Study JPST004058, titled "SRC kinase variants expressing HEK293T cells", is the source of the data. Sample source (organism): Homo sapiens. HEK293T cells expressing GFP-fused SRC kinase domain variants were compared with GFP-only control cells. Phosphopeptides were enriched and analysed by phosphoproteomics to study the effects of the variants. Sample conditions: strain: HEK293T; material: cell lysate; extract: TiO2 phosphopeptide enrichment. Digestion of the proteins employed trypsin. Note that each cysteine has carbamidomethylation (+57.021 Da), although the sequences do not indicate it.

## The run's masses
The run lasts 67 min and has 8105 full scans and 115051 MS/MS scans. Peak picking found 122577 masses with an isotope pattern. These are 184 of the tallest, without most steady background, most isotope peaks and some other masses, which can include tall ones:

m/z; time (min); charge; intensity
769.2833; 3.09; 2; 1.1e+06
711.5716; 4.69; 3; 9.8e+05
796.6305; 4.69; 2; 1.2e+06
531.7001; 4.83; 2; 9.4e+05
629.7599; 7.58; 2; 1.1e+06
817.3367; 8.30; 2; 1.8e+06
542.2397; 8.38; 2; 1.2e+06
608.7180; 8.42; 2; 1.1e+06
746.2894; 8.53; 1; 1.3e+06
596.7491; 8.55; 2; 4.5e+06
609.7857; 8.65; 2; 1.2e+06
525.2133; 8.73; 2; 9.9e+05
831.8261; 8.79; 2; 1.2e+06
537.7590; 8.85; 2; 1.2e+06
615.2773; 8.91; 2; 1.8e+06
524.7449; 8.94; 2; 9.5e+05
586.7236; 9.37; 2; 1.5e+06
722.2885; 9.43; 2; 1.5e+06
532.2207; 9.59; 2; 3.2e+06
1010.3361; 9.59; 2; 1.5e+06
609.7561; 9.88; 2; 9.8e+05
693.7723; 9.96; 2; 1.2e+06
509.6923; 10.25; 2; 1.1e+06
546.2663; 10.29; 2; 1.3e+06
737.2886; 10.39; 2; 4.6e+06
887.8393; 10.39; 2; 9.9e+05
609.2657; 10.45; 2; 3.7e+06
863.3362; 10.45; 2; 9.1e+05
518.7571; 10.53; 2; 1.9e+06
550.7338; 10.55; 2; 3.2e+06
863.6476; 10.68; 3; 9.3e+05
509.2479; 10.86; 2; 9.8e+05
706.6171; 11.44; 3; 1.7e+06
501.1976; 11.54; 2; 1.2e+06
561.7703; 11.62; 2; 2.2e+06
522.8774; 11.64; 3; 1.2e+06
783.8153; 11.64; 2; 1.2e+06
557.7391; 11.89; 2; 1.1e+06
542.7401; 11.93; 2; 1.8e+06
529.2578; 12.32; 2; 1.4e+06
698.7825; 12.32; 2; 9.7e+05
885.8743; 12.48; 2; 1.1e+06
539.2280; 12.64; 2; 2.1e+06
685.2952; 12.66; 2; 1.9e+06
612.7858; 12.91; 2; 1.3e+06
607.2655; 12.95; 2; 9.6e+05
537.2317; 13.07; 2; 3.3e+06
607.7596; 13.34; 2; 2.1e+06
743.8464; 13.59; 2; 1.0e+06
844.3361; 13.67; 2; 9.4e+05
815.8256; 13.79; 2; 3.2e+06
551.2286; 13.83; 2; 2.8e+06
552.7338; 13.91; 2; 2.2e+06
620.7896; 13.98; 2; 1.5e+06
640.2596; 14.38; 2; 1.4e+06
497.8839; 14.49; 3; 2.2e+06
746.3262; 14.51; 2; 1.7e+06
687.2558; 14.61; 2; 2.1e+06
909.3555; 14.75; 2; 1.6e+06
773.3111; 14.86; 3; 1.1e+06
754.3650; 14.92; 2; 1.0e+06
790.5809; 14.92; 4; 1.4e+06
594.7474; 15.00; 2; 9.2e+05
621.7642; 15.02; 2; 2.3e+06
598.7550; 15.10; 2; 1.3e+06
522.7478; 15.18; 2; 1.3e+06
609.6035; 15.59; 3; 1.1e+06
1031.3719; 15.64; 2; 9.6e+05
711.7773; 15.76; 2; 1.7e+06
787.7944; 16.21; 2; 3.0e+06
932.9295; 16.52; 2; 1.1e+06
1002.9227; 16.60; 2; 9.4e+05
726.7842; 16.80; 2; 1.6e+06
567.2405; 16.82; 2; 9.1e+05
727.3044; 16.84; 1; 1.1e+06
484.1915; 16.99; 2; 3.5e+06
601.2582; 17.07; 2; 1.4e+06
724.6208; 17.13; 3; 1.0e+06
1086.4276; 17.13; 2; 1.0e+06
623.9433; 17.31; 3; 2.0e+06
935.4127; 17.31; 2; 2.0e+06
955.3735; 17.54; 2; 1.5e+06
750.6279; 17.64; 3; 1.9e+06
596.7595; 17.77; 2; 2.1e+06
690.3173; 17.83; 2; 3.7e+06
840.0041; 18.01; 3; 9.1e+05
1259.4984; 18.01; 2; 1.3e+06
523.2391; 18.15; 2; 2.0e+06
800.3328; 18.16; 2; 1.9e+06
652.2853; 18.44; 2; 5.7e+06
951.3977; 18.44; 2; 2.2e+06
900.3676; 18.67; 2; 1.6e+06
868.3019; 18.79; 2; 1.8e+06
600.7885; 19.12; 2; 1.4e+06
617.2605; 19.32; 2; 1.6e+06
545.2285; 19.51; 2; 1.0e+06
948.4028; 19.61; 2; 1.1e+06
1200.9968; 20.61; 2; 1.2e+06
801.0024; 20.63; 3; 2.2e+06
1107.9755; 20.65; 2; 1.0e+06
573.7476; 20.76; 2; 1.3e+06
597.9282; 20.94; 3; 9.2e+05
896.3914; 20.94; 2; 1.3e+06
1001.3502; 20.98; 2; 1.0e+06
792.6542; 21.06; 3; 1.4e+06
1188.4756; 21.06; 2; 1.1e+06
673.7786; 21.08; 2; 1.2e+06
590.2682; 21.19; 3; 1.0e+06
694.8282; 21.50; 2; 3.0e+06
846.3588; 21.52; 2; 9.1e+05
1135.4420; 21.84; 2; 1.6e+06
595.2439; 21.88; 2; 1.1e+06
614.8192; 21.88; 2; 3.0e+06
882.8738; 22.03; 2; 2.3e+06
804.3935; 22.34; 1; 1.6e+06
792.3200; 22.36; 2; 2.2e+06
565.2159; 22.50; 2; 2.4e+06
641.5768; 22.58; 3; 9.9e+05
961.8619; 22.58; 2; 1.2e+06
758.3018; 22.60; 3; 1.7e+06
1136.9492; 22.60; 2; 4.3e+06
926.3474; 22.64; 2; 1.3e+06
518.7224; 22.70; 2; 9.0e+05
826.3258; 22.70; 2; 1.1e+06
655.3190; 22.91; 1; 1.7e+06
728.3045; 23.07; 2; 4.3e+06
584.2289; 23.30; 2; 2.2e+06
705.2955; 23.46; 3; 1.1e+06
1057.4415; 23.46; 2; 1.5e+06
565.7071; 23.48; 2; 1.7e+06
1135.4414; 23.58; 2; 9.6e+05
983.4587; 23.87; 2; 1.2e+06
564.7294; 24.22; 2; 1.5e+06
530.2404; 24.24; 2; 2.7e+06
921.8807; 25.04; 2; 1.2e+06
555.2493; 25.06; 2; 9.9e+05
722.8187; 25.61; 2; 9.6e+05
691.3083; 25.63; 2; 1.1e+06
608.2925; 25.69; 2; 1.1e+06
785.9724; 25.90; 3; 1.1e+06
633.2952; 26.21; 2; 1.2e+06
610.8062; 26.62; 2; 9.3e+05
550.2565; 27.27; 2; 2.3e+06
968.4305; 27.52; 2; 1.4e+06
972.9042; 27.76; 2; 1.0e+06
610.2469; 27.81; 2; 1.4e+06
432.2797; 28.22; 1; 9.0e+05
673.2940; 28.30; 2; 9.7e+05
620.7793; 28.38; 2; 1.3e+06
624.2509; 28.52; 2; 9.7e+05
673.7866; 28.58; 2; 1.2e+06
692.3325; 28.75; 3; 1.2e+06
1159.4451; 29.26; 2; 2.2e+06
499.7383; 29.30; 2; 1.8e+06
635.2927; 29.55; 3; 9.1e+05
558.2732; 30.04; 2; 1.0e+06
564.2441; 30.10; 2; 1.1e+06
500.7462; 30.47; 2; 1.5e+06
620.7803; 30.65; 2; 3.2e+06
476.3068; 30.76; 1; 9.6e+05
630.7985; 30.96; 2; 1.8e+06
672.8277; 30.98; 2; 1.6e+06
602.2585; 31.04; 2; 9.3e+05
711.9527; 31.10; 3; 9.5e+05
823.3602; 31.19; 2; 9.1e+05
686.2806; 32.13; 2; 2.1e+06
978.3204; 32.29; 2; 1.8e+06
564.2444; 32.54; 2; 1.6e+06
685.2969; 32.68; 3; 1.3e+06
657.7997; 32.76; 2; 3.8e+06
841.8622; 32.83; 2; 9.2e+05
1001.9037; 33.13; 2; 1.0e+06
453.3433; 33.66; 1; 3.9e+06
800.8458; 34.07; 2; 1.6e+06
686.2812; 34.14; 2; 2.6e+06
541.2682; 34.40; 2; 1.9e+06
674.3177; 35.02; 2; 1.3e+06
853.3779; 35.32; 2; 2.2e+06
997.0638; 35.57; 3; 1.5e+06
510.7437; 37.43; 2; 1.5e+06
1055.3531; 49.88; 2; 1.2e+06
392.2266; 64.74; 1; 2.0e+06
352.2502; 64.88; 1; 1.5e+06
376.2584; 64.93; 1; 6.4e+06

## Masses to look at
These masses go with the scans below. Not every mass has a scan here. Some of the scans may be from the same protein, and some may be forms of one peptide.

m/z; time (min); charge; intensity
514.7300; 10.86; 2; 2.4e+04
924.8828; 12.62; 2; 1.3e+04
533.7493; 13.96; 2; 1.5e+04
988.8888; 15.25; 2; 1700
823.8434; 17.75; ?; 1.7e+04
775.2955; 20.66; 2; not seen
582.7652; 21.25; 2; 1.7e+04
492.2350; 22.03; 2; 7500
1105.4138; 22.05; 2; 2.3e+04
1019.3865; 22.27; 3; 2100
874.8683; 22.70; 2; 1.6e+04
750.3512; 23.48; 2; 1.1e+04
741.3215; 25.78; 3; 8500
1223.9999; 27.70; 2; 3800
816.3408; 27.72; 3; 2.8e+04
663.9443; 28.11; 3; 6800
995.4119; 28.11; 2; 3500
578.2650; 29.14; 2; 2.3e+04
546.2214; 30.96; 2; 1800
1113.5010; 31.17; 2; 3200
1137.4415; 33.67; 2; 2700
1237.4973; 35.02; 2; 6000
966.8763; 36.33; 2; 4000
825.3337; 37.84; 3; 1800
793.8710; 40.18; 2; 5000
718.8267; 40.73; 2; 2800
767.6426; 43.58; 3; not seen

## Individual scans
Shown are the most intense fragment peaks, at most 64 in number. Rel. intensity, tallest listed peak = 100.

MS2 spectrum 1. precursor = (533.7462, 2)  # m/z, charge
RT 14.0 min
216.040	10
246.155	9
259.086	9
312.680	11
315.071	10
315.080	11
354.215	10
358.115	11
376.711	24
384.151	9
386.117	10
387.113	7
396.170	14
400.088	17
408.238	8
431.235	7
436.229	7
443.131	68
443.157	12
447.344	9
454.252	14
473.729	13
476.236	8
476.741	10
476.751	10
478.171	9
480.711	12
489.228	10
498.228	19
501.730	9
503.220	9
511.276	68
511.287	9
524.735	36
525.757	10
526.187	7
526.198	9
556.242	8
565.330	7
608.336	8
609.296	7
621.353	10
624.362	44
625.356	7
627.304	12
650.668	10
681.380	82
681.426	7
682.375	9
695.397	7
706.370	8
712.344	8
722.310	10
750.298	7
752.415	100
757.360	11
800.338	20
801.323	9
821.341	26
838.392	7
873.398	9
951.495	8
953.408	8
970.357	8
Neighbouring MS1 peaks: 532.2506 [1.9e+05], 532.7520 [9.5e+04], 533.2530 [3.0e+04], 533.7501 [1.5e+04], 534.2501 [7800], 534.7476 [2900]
Proposed sequence: AY(+79.97)AGLGHAAR 99%
Peak identities:
246.155,y2
312.680,y6^2
315.071,b2
358.115,a3
376.711,y8^2
386.117,b3
443.131,b4
454.252,y4
498.228,y9^2
511.276,y5
524.735,p-18^2
624.362,y6
681.380,y7
750.298,b7
752.415,y8
821.341,b8

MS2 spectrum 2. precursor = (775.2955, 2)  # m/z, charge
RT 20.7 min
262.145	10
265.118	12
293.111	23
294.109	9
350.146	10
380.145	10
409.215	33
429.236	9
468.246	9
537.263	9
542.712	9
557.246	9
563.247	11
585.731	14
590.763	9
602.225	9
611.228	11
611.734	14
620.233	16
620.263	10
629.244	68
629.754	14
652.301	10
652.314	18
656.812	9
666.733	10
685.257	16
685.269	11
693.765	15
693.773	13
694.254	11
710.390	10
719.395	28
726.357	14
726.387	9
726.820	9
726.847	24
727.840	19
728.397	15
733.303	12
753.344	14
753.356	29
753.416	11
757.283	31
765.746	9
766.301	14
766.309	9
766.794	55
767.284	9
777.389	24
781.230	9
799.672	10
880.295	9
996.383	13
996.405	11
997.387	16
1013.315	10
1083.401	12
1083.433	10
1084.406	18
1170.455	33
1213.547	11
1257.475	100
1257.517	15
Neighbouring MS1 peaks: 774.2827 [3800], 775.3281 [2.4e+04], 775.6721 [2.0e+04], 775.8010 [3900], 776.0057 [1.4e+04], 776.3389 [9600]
Proposed sequence: YESSSY(+79.97)TDQFSR 99%
Peak identities:
265.118,a2
293.111,b2
380.145,b3
409.215,y3
585.731,y9^2
620.233,y10-18^2
629.244,y10^2
652.301,y5
685.257,y11-17^2
693.765,y11^2
753.356,y6
766.301,p-18^2
766.794,p-17^2
996.383,y7
997.387,y7+i
1013.315,b8
1083.401,y8
1170.455,y9
1257.475,y10

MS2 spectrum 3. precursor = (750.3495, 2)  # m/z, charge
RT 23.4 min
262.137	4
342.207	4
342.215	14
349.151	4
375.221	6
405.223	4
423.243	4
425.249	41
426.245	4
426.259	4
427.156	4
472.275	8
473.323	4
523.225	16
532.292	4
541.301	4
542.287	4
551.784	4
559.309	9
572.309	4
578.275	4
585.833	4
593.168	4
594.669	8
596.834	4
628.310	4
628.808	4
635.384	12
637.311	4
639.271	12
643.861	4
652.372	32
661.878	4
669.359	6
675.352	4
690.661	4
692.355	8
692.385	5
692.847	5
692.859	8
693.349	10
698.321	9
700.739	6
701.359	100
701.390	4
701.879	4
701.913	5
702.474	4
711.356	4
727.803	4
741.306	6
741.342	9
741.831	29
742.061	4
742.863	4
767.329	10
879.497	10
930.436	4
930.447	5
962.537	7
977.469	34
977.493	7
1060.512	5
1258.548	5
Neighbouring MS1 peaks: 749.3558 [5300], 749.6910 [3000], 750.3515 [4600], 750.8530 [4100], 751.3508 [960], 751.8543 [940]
Proposed sequence: none found

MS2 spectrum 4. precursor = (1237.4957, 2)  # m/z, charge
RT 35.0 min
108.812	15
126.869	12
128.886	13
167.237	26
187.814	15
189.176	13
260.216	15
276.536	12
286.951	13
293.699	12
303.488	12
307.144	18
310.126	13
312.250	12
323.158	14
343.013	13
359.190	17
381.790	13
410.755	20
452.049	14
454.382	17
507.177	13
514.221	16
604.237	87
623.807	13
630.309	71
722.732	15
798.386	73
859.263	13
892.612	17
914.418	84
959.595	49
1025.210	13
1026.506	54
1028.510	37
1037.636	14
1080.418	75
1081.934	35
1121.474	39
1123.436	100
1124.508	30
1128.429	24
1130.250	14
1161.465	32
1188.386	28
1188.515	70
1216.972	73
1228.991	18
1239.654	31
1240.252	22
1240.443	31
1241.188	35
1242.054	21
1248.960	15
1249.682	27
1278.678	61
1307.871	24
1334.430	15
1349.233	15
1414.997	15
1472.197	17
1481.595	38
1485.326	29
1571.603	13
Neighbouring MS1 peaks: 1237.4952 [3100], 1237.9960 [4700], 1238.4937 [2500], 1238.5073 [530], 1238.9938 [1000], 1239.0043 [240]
Proposed sequence: IDFVAHDDIPYSSAGS(+79.97)DDVY(+79.97)K 25% / IDFVAHDDIPY(+79.97)SSAGSDDVY(+79.97)K 25% / IDFVAHDDIPYSS(+79.97)AGSDDVY(+79.97)K 25% / IDFVAHDDIPYS(+79.97)SAGSDDVY(+79.97)K 15%
Peak identities for the first candidate:
604.237,y4
798.386,b7
1026.506,b9
1123.436,y19^2
1188.386,y10
1188.515,p-98^2
1228.991,p-17^2
1334.430,y11-17

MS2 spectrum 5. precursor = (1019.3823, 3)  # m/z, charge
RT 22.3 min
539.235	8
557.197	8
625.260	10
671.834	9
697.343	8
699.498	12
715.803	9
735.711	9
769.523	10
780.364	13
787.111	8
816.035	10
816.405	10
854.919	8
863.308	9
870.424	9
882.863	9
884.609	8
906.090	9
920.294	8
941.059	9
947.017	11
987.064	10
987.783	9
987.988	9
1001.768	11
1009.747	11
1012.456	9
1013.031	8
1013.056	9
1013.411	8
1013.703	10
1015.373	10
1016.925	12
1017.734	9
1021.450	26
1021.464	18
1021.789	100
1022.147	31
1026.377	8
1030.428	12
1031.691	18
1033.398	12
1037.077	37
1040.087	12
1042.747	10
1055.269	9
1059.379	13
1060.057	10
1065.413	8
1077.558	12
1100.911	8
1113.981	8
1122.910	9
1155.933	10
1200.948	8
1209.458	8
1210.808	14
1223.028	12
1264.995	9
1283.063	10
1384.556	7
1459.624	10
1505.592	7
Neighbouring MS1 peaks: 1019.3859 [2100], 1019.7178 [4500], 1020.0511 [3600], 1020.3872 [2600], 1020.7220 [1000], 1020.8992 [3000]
Proposed sequence: SHSDNDRPNCSWNTQYSSAY(+79.97)Y(+79.97)TSR 25% / SHSDNDRPNCSWNTQY(+79.97)SSAY(+79.97)YTSR 10% / SHSDNDRPNCSWNTQY(+79.97)SSAYY(+79.97)TSR 10%
Peak identities for the first candidate:
920.294,y6
1013.703,p-17^3
1122.910,y17^2
1200.948,y18^2

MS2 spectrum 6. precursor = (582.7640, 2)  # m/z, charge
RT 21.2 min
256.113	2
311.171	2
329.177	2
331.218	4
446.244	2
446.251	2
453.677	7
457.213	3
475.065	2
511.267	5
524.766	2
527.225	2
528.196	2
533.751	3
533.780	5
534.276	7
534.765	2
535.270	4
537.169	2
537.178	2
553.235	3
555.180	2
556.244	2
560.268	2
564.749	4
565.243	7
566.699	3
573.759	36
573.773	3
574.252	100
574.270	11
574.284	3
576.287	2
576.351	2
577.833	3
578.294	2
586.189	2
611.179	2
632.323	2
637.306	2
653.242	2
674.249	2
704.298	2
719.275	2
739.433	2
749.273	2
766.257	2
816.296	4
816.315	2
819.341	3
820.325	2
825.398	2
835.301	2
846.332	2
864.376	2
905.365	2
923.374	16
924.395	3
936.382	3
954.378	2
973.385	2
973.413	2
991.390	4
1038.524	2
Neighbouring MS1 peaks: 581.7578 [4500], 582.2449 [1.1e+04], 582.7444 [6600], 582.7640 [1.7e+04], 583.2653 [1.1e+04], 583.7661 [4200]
Proposed sequence: QLSY(+79.97)FDRR 95%
Peak identities:
311.171,b3-18
329.177,b3
331.218,y2
446.244,y3
453.677,y6-17^2
555.180,b4-17
573.759,p-18^2
574.252,p-17^2
576.287,y4-17
719.275,b5
816.296,b6-18
905.365,y6-18
923.374,y6

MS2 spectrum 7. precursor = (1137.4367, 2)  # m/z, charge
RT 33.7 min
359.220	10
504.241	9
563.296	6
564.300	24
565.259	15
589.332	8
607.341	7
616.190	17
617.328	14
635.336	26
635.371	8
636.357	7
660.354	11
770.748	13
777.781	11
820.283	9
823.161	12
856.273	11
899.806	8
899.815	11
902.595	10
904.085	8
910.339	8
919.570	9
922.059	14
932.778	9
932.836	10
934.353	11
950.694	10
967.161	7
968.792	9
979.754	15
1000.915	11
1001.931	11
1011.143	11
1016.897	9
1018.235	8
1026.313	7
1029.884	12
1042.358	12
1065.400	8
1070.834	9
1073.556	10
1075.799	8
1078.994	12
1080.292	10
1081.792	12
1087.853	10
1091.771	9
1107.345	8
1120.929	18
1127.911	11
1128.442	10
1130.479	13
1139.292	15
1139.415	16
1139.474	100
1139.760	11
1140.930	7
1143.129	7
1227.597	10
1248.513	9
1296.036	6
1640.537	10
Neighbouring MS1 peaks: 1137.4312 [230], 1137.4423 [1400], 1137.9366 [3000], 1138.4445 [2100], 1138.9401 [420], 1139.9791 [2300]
Proposed sequence: LSYLSAPGSEY(+79.97)S(+79.97)MYSTDSR 30% / LSYLSAPGSEY(+79.97)SMY(+79.97)STDSR 10%
Peak identities for the first candidate:
564.300,b5
565.259,y5
607.341,a6
617.328,b6-18
635.336,b6
1128.442,p-18^2
1248.513,b11

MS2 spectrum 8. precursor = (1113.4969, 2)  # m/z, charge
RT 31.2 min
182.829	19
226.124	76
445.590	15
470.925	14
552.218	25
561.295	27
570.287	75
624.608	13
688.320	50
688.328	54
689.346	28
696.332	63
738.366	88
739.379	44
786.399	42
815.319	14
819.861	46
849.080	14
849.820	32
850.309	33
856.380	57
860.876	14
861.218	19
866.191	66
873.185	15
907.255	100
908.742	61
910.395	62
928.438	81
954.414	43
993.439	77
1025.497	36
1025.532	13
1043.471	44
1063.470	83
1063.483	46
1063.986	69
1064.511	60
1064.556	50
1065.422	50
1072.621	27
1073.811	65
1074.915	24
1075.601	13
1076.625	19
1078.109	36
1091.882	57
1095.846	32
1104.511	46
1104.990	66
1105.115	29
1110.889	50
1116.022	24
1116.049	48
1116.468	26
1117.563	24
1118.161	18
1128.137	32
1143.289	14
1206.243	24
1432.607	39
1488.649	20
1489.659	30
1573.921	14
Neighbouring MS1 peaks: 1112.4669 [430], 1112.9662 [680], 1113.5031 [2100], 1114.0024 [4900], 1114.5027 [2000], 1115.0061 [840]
Proposed sequence: LEEPTPAPSTSY(+79.97)SPQADSLR 65% / LEEPTPAPSTSYS(+79.97)PQADSLR 20%
Peak identities for the first candidate:
561.295,y5
570.287,b5
689.346,y6
738.366,b7
786.399,y7
819.861,y15-18^2
1064.511,p-98^2
1104.511,p-18^2
1104.990,p-17^2
1116.468,y9
1488.649,y13
1489.659,y13+i

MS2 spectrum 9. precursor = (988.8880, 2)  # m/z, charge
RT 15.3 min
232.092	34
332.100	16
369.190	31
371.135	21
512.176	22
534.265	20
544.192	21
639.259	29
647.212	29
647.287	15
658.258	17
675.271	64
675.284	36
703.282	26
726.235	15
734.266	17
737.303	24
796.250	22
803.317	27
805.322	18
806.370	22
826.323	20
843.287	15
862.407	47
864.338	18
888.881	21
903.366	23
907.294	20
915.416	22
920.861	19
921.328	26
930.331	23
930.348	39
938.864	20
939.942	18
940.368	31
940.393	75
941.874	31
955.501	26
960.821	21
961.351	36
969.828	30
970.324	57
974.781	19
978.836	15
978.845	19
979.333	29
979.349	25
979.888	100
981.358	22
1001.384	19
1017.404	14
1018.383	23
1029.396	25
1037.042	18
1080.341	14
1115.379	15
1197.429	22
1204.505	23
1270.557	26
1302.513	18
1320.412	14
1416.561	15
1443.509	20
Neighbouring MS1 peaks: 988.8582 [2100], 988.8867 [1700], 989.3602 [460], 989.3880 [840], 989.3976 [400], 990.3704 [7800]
Proposed sequence: GDCQTLSEGS(+79.97)PGSSQSGSR 40% / GDCQTLS(+79.97)EGSPGSSQSGSR 15%
Peak identities for the first candidate:
232.092,int. GSS
534.265,y5
544.192,b5-18
647.287,a6
658.258,b6-17
675.271,b6
862.407,y9
930.348,b9-18
979.888,p-18^2
1017.404,b10-98
1029.396,y10
1115.379,b10
1197.429,y12-18
1204.505,y13-98
1302.513,y13
1443.509,b14

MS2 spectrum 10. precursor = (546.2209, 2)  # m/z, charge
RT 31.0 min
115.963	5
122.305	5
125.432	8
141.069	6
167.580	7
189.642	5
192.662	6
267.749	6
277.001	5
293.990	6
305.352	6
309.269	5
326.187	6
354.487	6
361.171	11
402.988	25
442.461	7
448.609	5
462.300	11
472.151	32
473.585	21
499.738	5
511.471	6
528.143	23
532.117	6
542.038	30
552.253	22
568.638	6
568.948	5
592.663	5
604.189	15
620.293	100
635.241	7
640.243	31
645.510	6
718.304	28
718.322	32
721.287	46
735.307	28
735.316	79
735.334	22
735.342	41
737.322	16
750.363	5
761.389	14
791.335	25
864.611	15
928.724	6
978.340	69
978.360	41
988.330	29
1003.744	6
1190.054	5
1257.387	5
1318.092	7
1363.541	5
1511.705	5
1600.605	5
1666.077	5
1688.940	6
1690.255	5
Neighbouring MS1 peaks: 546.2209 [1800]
Proposed sequence: LY(+79.97)DCVWR 85%
Peak identities:
472.151,b3
620.293,y4
718.304,y5-17
735.316,y5
978.360,y6

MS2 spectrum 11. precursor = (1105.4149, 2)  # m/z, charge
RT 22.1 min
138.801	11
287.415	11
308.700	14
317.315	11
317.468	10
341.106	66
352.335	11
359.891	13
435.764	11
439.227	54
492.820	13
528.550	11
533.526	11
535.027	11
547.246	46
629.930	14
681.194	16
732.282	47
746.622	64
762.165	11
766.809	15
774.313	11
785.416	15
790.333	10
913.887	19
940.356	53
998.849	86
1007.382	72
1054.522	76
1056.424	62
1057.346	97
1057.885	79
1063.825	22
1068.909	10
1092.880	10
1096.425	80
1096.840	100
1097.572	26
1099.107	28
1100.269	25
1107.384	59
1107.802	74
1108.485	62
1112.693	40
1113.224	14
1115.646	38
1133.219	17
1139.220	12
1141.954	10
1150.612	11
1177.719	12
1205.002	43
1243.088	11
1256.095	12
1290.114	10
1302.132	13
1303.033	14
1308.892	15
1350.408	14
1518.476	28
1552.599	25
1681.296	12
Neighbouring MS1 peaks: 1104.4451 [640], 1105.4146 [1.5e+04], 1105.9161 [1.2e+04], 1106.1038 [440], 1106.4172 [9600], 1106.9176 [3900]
Proposed sequence: no reliable match

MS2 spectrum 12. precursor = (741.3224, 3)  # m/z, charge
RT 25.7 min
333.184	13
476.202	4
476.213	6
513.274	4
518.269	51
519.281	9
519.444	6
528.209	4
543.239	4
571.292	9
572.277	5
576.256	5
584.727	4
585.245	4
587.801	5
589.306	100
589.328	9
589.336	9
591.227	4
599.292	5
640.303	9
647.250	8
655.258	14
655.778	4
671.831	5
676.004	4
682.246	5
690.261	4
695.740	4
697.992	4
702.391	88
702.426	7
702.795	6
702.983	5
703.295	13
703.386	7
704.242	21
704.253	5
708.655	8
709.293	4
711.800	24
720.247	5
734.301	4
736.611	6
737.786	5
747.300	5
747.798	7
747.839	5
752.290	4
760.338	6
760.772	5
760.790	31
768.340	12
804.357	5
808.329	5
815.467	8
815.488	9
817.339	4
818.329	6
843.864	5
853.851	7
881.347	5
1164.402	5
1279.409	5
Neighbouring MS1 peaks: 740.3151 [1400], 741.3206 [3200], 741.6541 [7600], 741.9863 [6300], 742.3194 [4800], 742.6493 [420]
Proposed sequence: S(+79.97)RTSVQT(+79.97)EDDQLIAGQSAR 35% / SRTS(+79.97)VQT(+79.97)EDDQLIAGQSAR 25% / S(+79.97)RTS(+79.97)VQTEDDQLIAGQSAR 20% / SRT(+79.97)SVQT(+79.97)EDDQLIAGQSAR 10%
Peak identities for the first candidate:
333.184,y3
476.202,b8-98^2
513.274,b5-98
518.269,y5
571.292,y6-18
572.277,y6-17
589.306,y6
591.227,b10-98^2
655.258,b11-98^2
695.740,b11-17^2
702.391,y7
704.242,b11^2
708.655,p-98^3
711.800,b12-98^2
760.790,b12^2
768.340,b13-98^2
808.329,b13-18^2
815.467,y8
817.339,b13^2
881.347,b15^2
1164.402,b9
1279.409,b10

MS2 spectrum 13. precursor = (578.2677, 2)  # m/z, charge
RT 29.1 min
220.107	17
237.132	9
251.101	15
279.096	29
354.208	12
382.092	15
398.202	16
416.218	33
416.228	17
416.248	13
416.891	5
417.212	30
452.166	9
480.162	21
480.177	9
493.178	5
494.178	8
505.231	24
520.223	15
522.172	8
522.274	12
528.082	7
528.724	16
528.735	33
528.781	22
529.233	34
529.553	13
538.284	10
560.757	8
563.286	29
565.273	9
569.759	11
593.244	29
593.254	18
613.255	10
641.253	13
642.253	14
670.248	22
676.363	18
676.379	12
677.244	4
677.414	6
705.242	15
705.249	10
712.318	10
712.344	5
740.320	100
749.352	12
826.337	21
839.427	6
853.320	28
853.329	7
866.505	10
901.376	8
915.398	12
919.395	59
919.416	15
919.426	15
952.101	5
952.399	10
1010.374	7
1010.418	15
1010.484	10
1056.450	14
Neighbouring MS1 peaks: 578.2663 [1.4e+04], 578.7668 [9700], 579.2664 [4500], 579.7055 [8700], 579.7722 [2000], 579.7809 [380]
Proposed sequence: VHY(+79.97)LFPDGK 99%
Peak identities:
237.132,b2
398.202,y4-18
416.218,y4
452.166,a3
480.162,b3
494.178,int. HY(+79.97)L
520.223,y8-17^2
528.735,y8^2
529.233,y8^2+i
563.286,y5
569.759,p-17^2
593.244,b4
676.363,y6
712.318,a5
740.320,b5
901.376,y7-18
919.395,y7
952.399,b7
1056.450,y8

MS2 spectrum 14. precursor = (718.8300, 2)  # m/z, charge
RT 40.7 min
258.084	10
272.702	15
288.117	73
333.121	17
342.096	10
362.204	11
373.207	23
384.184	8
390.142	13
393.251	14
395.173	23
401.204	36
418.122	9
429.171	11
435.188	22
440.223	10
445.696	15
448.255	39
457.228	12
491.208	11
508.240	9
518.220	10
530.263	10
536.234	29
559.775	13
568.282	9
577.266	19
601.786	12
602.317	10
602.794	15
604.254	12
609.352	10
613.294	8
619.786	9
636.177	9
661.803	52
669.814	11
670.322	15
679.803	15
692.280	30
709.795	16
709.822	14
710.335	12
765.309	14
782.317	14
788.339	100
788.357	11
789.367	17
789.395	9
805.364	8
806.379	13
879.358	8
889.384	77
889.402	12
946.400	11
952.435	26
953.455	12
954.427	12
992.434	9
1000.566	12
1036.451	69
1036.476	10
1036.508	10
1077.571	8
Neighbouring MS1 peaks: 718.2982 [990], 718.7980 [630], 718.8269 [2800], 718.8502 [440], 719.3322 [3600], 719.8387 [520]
Proposed sequence: TDAIFTPY(+79.97)PGFK 90%
Peak identities:
288.117,b3
362.204,int. IFT
373.207,a4
401.204,b4
448.255,y4
530.263,b5-18
601.786,y10-18^2
709.822,p-18^2
788.339,y6
889.384,y7
1036.451,y8

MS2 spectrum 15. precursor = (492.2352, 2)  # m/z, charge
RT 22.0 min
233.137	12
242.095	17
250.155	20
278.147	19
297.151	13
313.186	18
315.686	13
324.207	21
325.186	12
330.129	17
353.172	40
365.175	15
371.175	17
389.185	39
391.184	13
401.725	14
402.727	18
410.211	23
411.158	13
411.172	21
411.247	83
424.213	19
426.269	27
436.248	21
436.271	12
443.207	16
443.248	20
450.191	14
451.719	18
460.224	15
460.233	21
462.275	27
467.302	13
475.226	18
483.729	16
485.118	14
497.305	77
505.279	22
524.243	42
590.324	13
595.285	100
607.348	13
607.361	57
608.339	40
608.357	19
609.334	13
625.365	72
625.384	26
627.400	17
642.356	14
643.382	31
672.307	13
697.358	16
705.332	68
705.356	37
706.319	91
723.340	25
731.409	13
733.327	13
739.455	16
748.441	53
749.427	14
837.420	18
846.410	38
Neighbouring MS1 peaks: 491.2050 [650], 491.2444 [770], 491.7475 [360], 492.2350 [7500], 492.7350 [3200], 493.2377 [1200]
Proposed sequence: M(+15.99)LQAIS(+79.97)PK 65% / M(+15.99)LQALS(+79.97)PK 35%
Peak identities for the first candidate:
313.186,y3-98
325.186,b3-64
353.172,y6-18^2
371.175,b3-18
389.185,b3
410.211,y7-17^2
411.158,y3
426.269,y4-98
443.248,p-98^2
460.224,b4
460.233,p-64^2
483.729,p-17^2
497.305,y5-98
524.243,y4
595.285,y5
625.365,y6-98
705.332,y6-18
706.319,y6-17
723.340,y6

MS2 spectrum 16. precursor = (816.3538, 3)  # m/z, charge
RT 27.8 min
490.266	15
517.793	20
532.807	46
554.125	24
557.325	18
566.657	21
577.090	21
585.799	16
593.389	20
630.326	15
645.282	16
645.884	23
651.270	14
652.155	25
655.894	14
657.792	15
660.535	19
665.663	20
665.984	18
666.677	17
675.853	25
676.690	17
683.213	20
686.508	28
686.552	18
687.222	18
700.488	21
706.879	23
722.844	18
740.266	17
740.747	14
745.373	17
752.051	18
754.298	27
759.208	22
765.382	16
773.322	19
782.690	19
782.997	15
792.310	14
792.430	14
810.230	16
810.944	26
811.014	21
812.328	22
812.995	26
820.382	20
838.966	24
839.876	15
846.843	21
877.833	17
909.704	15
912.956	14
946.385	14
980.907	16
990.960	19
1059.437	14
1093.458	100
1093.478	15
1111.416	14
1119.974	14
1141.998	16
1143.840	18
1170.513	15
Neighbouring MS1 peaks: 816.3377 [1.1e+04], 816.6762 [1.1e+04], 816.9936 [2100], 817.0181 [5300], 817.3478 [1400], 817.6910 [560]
Proposed sequence: (-17.03)-QPY(+79.97)PSRPPFDNQHSQDLDSR 85%
Peak identities:
490.266,y4
657.792,y11^2
665.984,y17^3
792.310,b6
820.382,y7
1093.458,b18^2
1119.974,y18^2

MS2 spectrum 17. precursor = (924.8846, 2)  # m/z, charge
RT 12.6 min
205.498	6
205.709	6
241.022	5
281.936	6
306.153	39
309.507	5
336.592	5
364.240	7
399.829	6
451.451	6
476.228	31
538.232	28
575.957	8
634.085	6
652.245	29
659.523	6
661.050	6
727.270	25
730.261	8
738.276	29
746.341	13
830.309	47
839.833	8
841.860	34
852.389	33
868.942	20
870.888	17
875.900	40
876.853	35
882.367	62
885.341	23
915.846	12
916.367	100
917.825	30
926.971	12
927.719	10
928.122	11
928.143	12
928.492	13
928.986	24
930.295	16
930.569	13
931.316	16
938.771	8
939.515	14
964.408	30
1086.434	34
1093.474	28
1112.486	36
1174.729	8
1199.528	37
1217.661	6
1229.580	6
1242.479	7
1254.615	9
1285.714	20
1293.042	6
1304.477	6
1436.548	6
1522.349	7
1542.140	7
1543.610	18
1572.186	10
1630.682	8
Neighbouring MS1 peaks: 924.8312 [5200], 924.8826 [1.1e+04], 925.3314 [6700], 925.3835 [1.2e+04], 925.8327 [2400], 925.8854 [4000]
Proposed sequence: no peptide assigned

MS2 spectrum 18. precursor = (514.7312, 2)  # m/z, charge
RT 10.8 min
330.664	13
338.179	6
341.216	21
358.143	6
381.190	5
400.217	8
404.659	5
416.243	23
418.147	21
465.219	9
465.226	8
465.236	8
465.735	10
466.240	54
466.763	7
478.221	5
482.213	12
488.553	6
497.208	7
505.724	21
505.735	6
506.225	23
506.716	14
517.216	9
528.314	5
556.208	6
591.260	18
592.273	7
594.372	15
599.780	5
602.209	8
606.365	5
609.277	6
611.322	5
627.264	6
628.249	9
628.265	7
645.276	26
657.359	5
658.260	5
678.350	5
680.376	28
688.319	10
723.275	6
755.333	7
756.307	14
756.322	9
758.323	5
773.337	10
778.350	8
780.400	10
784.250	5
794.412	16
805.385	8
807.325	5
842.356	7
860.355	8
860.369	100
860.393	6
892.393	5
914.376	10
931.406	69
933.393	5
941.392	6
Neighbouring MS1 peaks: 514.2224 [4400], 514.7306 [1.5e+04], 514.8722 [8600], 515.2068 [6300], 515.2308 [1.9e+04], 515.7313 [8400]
Proposed sequence: PASQQVY(+79.97)R 99%
Peak identities:
418.147,y2
505.724,p-18^2
506.225,p-17^2
517.216,y3
611.322,b6
627.264,y4-18
628.249,y4-17
645.276,y4
756.307,y5-17
773.337,y5
842.356,y6-18
860.369,y6
914.376,y7-17
931.406,y7

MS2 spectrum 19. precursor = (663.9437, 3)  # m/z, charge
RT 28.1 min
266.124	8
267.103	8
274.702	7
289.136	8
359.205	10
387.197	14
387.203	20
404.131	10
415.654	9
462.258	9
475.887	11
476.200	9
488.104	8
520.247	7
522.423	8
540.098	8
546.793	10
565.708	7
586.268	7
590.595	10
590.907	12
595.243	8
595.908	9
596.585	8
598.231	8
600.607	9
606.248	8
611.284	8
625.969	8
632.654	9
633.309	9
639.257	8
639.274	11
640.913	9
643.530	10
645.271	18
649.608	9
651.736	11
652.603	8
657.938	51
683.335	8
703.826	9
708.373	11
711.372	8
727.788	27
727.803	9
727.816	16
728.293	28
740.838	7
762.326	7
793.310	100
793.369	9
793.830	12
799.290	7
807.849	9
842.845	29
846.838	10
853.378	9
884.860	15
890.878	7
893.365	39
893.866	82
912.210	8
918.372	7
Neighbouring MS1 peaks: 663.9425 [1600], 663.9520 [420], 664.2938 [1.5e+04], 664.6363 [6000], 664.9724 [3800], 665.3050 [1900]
Proposed sequence: GFTVMNENERY(+79.97)DAVQH 90%
Peak identities:
266.124,y2-18
387.203,b4-18
606.248,y9^2
657.938,p-18^3
727.788,y11^2
728.293,y11^2+i
793.310,y12^2
842.845,y13^2
884.860,y14-17^2

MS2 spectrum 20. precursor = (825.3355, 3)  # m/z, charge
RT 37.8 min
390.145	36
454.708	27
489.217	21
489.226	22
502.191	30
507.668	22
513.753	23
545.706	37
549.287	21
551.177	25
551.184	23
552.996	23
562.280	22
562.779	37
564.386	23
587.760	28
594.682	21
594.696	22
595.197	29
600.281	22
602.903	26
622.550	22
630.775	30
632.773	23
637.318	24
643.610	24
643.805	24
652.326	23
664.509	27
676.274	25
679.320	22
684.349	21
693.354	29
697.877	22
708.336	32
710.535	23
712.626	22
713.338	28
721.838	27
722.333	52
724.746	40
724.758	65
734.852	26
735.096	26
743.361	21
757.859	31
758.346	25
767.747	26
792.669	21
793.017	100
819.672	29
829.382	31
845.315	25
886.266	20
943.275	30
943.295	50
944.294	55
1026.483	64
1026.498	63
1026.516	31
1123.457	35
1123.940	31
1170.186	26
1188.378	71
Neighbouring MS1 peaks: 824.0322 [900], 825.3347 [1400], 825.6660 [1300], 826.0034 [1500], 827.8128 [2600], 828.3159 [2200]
Proposed sequence: IDFVAHDDIPYSSAGS(+79.97)DDVY(+79.97)K 98%
Peak identities:
390.145,y2
489.217,y3
502.191,y9-98^2
507.668,y8^2
513.753,b9^2
545.706,y10-98^2
551.184,y9^2
562.280,b10^2
594.696,y10^2
595.197,y10^2+i
643.805,b11^2
721.838,b13-18^2
724.758,y12^2
792.669,p-98^3
819.672,p-17^3
829.382,b16-98^2
845.315,y7-98
886.266,y6
943.275,y7
1026.483,b9
1123.457,y19^2
1188.378,y10

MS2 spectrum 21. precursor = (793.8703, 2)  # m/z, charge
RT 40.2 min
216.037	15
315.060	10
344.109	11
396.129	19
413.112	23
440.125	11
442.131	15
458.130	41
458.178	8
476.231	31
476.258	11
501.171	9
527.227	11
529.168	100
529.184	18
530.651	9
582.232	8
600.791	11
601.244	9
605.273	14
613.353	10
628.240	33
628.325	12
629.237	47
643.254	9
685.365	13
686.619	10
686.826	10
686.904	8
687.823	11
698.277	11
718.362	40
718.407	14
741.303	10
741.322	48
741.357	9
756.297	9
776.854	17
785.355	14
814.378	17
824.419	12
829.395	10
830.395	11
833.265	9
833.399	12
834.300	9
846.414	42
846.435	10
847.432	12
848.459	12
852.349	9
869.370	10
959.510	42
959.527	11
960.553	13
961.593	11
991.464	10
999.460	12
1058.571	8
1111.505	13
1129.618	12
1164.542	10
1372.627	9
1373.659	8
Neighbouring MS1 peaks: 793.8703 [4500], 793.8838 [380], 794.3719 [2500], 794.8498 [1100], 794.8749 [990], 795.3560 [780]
Proposed sequence: DVY(+79.97)AVLQLEAEEK 99%
Peak identities:
440.125,b3-18
458.130,b3
476.231,y4
501.171,a4
527.227,int. Y(+79.97)AVL
529.168,b4
605.273,y5
628.240,b5
686.826,y11^2
718.362,y6
741.322,b6
785.355,p-17^2
829.395,y7-17
846.414,y7
852.349,b7-17
869.370,b7
959.510,y8
1058.571,y9
1111.505,b9
1129.618,y10
1164.542,b10-18
1372.627,y11

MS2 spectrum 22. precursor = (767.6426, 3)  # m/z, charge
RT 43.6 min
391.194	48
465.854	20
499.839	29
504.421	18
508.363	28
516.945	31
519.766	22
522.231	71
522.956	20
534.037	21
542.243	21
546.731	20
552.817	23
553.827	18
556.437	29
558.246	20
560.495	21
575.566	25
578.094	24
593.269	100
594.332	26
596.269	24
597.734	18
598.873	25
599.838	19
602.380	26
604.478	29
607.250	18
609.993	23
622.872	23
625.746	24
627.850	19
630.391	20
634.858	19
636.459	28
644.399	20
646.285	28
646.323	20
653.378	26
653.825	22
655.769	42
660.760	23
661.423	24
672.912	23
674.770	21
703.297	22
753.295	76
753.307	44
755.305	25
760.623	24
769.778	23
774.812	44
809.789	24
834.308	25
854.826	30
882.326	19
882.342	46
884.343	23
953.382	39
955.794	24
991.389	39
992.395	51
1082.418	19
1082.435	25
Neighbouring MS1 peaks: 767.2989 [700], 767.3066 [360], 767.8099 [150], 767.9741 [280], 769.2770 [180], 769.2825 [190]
Proposed sequence: GPDHEY(+79.97)VLVEEAECAMSER 90%
Peak identities:
391.194,y3
522.231,y4
593.269,y5
655.769,y11^2
674.770,b11^2
703.297,y12-18^2
753.307,y6
774.812,b13^2
854.826,b14^2
882.342,y7
953.382,y8
991.389,b8
1082.418,y9

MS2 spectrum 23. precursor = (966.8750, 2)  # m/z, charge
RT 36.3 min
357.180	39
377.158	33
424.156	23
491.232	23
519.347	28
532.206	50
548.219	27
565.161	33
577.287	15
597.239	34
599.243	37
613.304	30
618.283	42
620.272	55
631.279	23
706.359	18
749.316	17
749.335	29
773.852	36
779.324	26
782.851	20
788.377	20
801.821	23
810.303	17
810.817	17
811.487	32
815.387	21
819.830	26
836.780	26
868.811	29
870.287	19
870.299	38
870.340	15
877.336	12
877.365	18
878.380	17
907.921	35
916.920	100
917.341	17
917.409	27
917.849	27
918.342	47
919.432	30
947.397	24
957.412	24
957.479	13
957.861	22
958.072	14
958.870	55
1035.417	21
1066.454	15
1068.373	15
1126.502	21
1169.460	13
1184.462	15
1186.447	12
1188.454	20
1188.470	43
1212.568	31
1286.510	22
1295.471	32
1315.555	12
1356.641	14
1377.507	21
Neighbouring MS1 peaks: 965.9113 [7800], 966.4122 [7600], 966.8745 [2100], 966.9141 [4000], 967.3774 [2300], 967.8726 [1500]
Proposed sequence: VPMYEEQWS(+79.97)YYDDK 85% / VPMYEEQWSYY(+79.97)DDK 5% / VPMYEEQWSY(+79.97)YDDK 5%
Peak identities for the first candidate:
491.232,b4
620.272,b5
749.316,b6
819.830,y12-98^2
868.811,y12^2
870.287,y6
877.365,b7
917.341,y13^2
917.849,y13^2+i
957.861,p-18^2
1295.471,y9-18

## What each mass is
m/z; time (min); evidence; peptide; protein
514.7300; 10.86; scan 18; PASQQVY(+79.97)R; a variant or close relative of TJP1
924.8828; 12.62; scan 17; unknown; -
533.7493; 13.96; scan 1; AY(+79.97)AGLGHAAR; TTC28
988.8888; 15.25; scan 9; GDCQTLSEGS(+79.97)PGSSQSGSR (only a guess); TRIM37, if the peptide is right
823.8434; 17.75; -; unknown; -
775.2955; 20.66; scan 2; YESSSY(+79.97)TDQFSR; TJP1
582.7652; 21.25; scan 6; QLSY(+79.97)FDRR; TJP1
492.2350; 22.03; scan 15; M(+15.99)LQAIS(+79.97)PK (I or L uncertain); PCYT1A (or a close relative)
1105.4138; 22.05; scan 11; unknown; -
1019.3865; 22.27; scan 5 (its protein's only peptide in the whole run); SHSDNDRPNCSWNTQYSSAY(+79.97)Y(+79.97)TSR (only a guess); SRSF10, if the peptide is right (rests on one peptide)
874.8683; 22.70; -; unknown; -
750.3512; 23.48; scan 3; unknown; -
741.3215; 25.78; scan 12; S(+79.97)RTSVQT(+79.97)EDDQLIAGQSAR (site uncertain); CTNNA1 (or a close relative)
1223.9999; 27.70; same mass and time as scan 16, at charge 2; (-17.03)-QPY(+79.97)PSRPPFDNQHSQDLDSR; TJP1
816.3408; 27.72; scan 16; (-17.03)-QPY(+79.97)PSRPPFDNQHSQDLDSR; TJP1
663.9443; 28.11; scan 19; GFTVMNENERY(+79.97)DAVQH; PCYT1A
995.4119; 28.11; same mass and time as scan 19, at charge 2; GFTVMNENERY(+79.97)DAVQH; PCYT1A
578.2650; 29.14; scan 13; VHY(+79.97)LFPDGK; DPCD
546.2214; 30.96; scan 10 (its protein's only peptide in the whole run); LY(+79.97)DCVWR; KLHL21 (rests on one peptide)
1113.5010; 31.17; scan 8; LEEPTPAPSTSY(+79.97)SPQADSLR (site uncertain); TJP1
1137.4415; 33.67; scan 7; LSYLSAPGSEY(+79.97)S(+79.97)MYSTDSR (only a guess); TJP1, if the peptide is right
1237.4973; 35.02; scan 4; IDFVAHDDIPYSSAGS(+79.97)DDVY(+79.97)K (site uncertain); PCYT1A (or a close relative)
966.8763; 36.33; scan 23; VPMYEEQWS(+79.97)YYDDK (site uncertain); TJP1
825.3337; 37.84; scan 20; IDFVAHDDIPYSSAGS(+79.97)DDVY(+79.97)K; PCYT1A (or a close relative)
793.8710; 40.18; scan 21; DVY(+79.97)AVLQLEAEEK; DDX27
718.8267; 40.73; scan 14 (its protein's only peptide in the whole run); TDAIFTPY(+79.97)PGFK; MBIP (rests on one peptide)
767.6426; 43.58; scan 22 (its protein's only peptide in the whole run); GPDHEY(+79.97)VLVEEAECAMSER; TSEN2 (rests on one peptide)

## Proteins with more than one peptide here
- Scans 2, 6, 8, 16, 18 and 23: 6 peptides of Tight junction protein 1 (TJP1, Q07157) or of its close relatives. Scan 7 may belong here too.
- Scans 4, 15, 19 and 20: 3 peptides of Choline-phosphate cytidylyltransferase A (PCYT1A, P49585). These scans cover residues 123-138, 163-183 and 310-317 of its 367 residues. 2 of the peptides could also come from a close relative.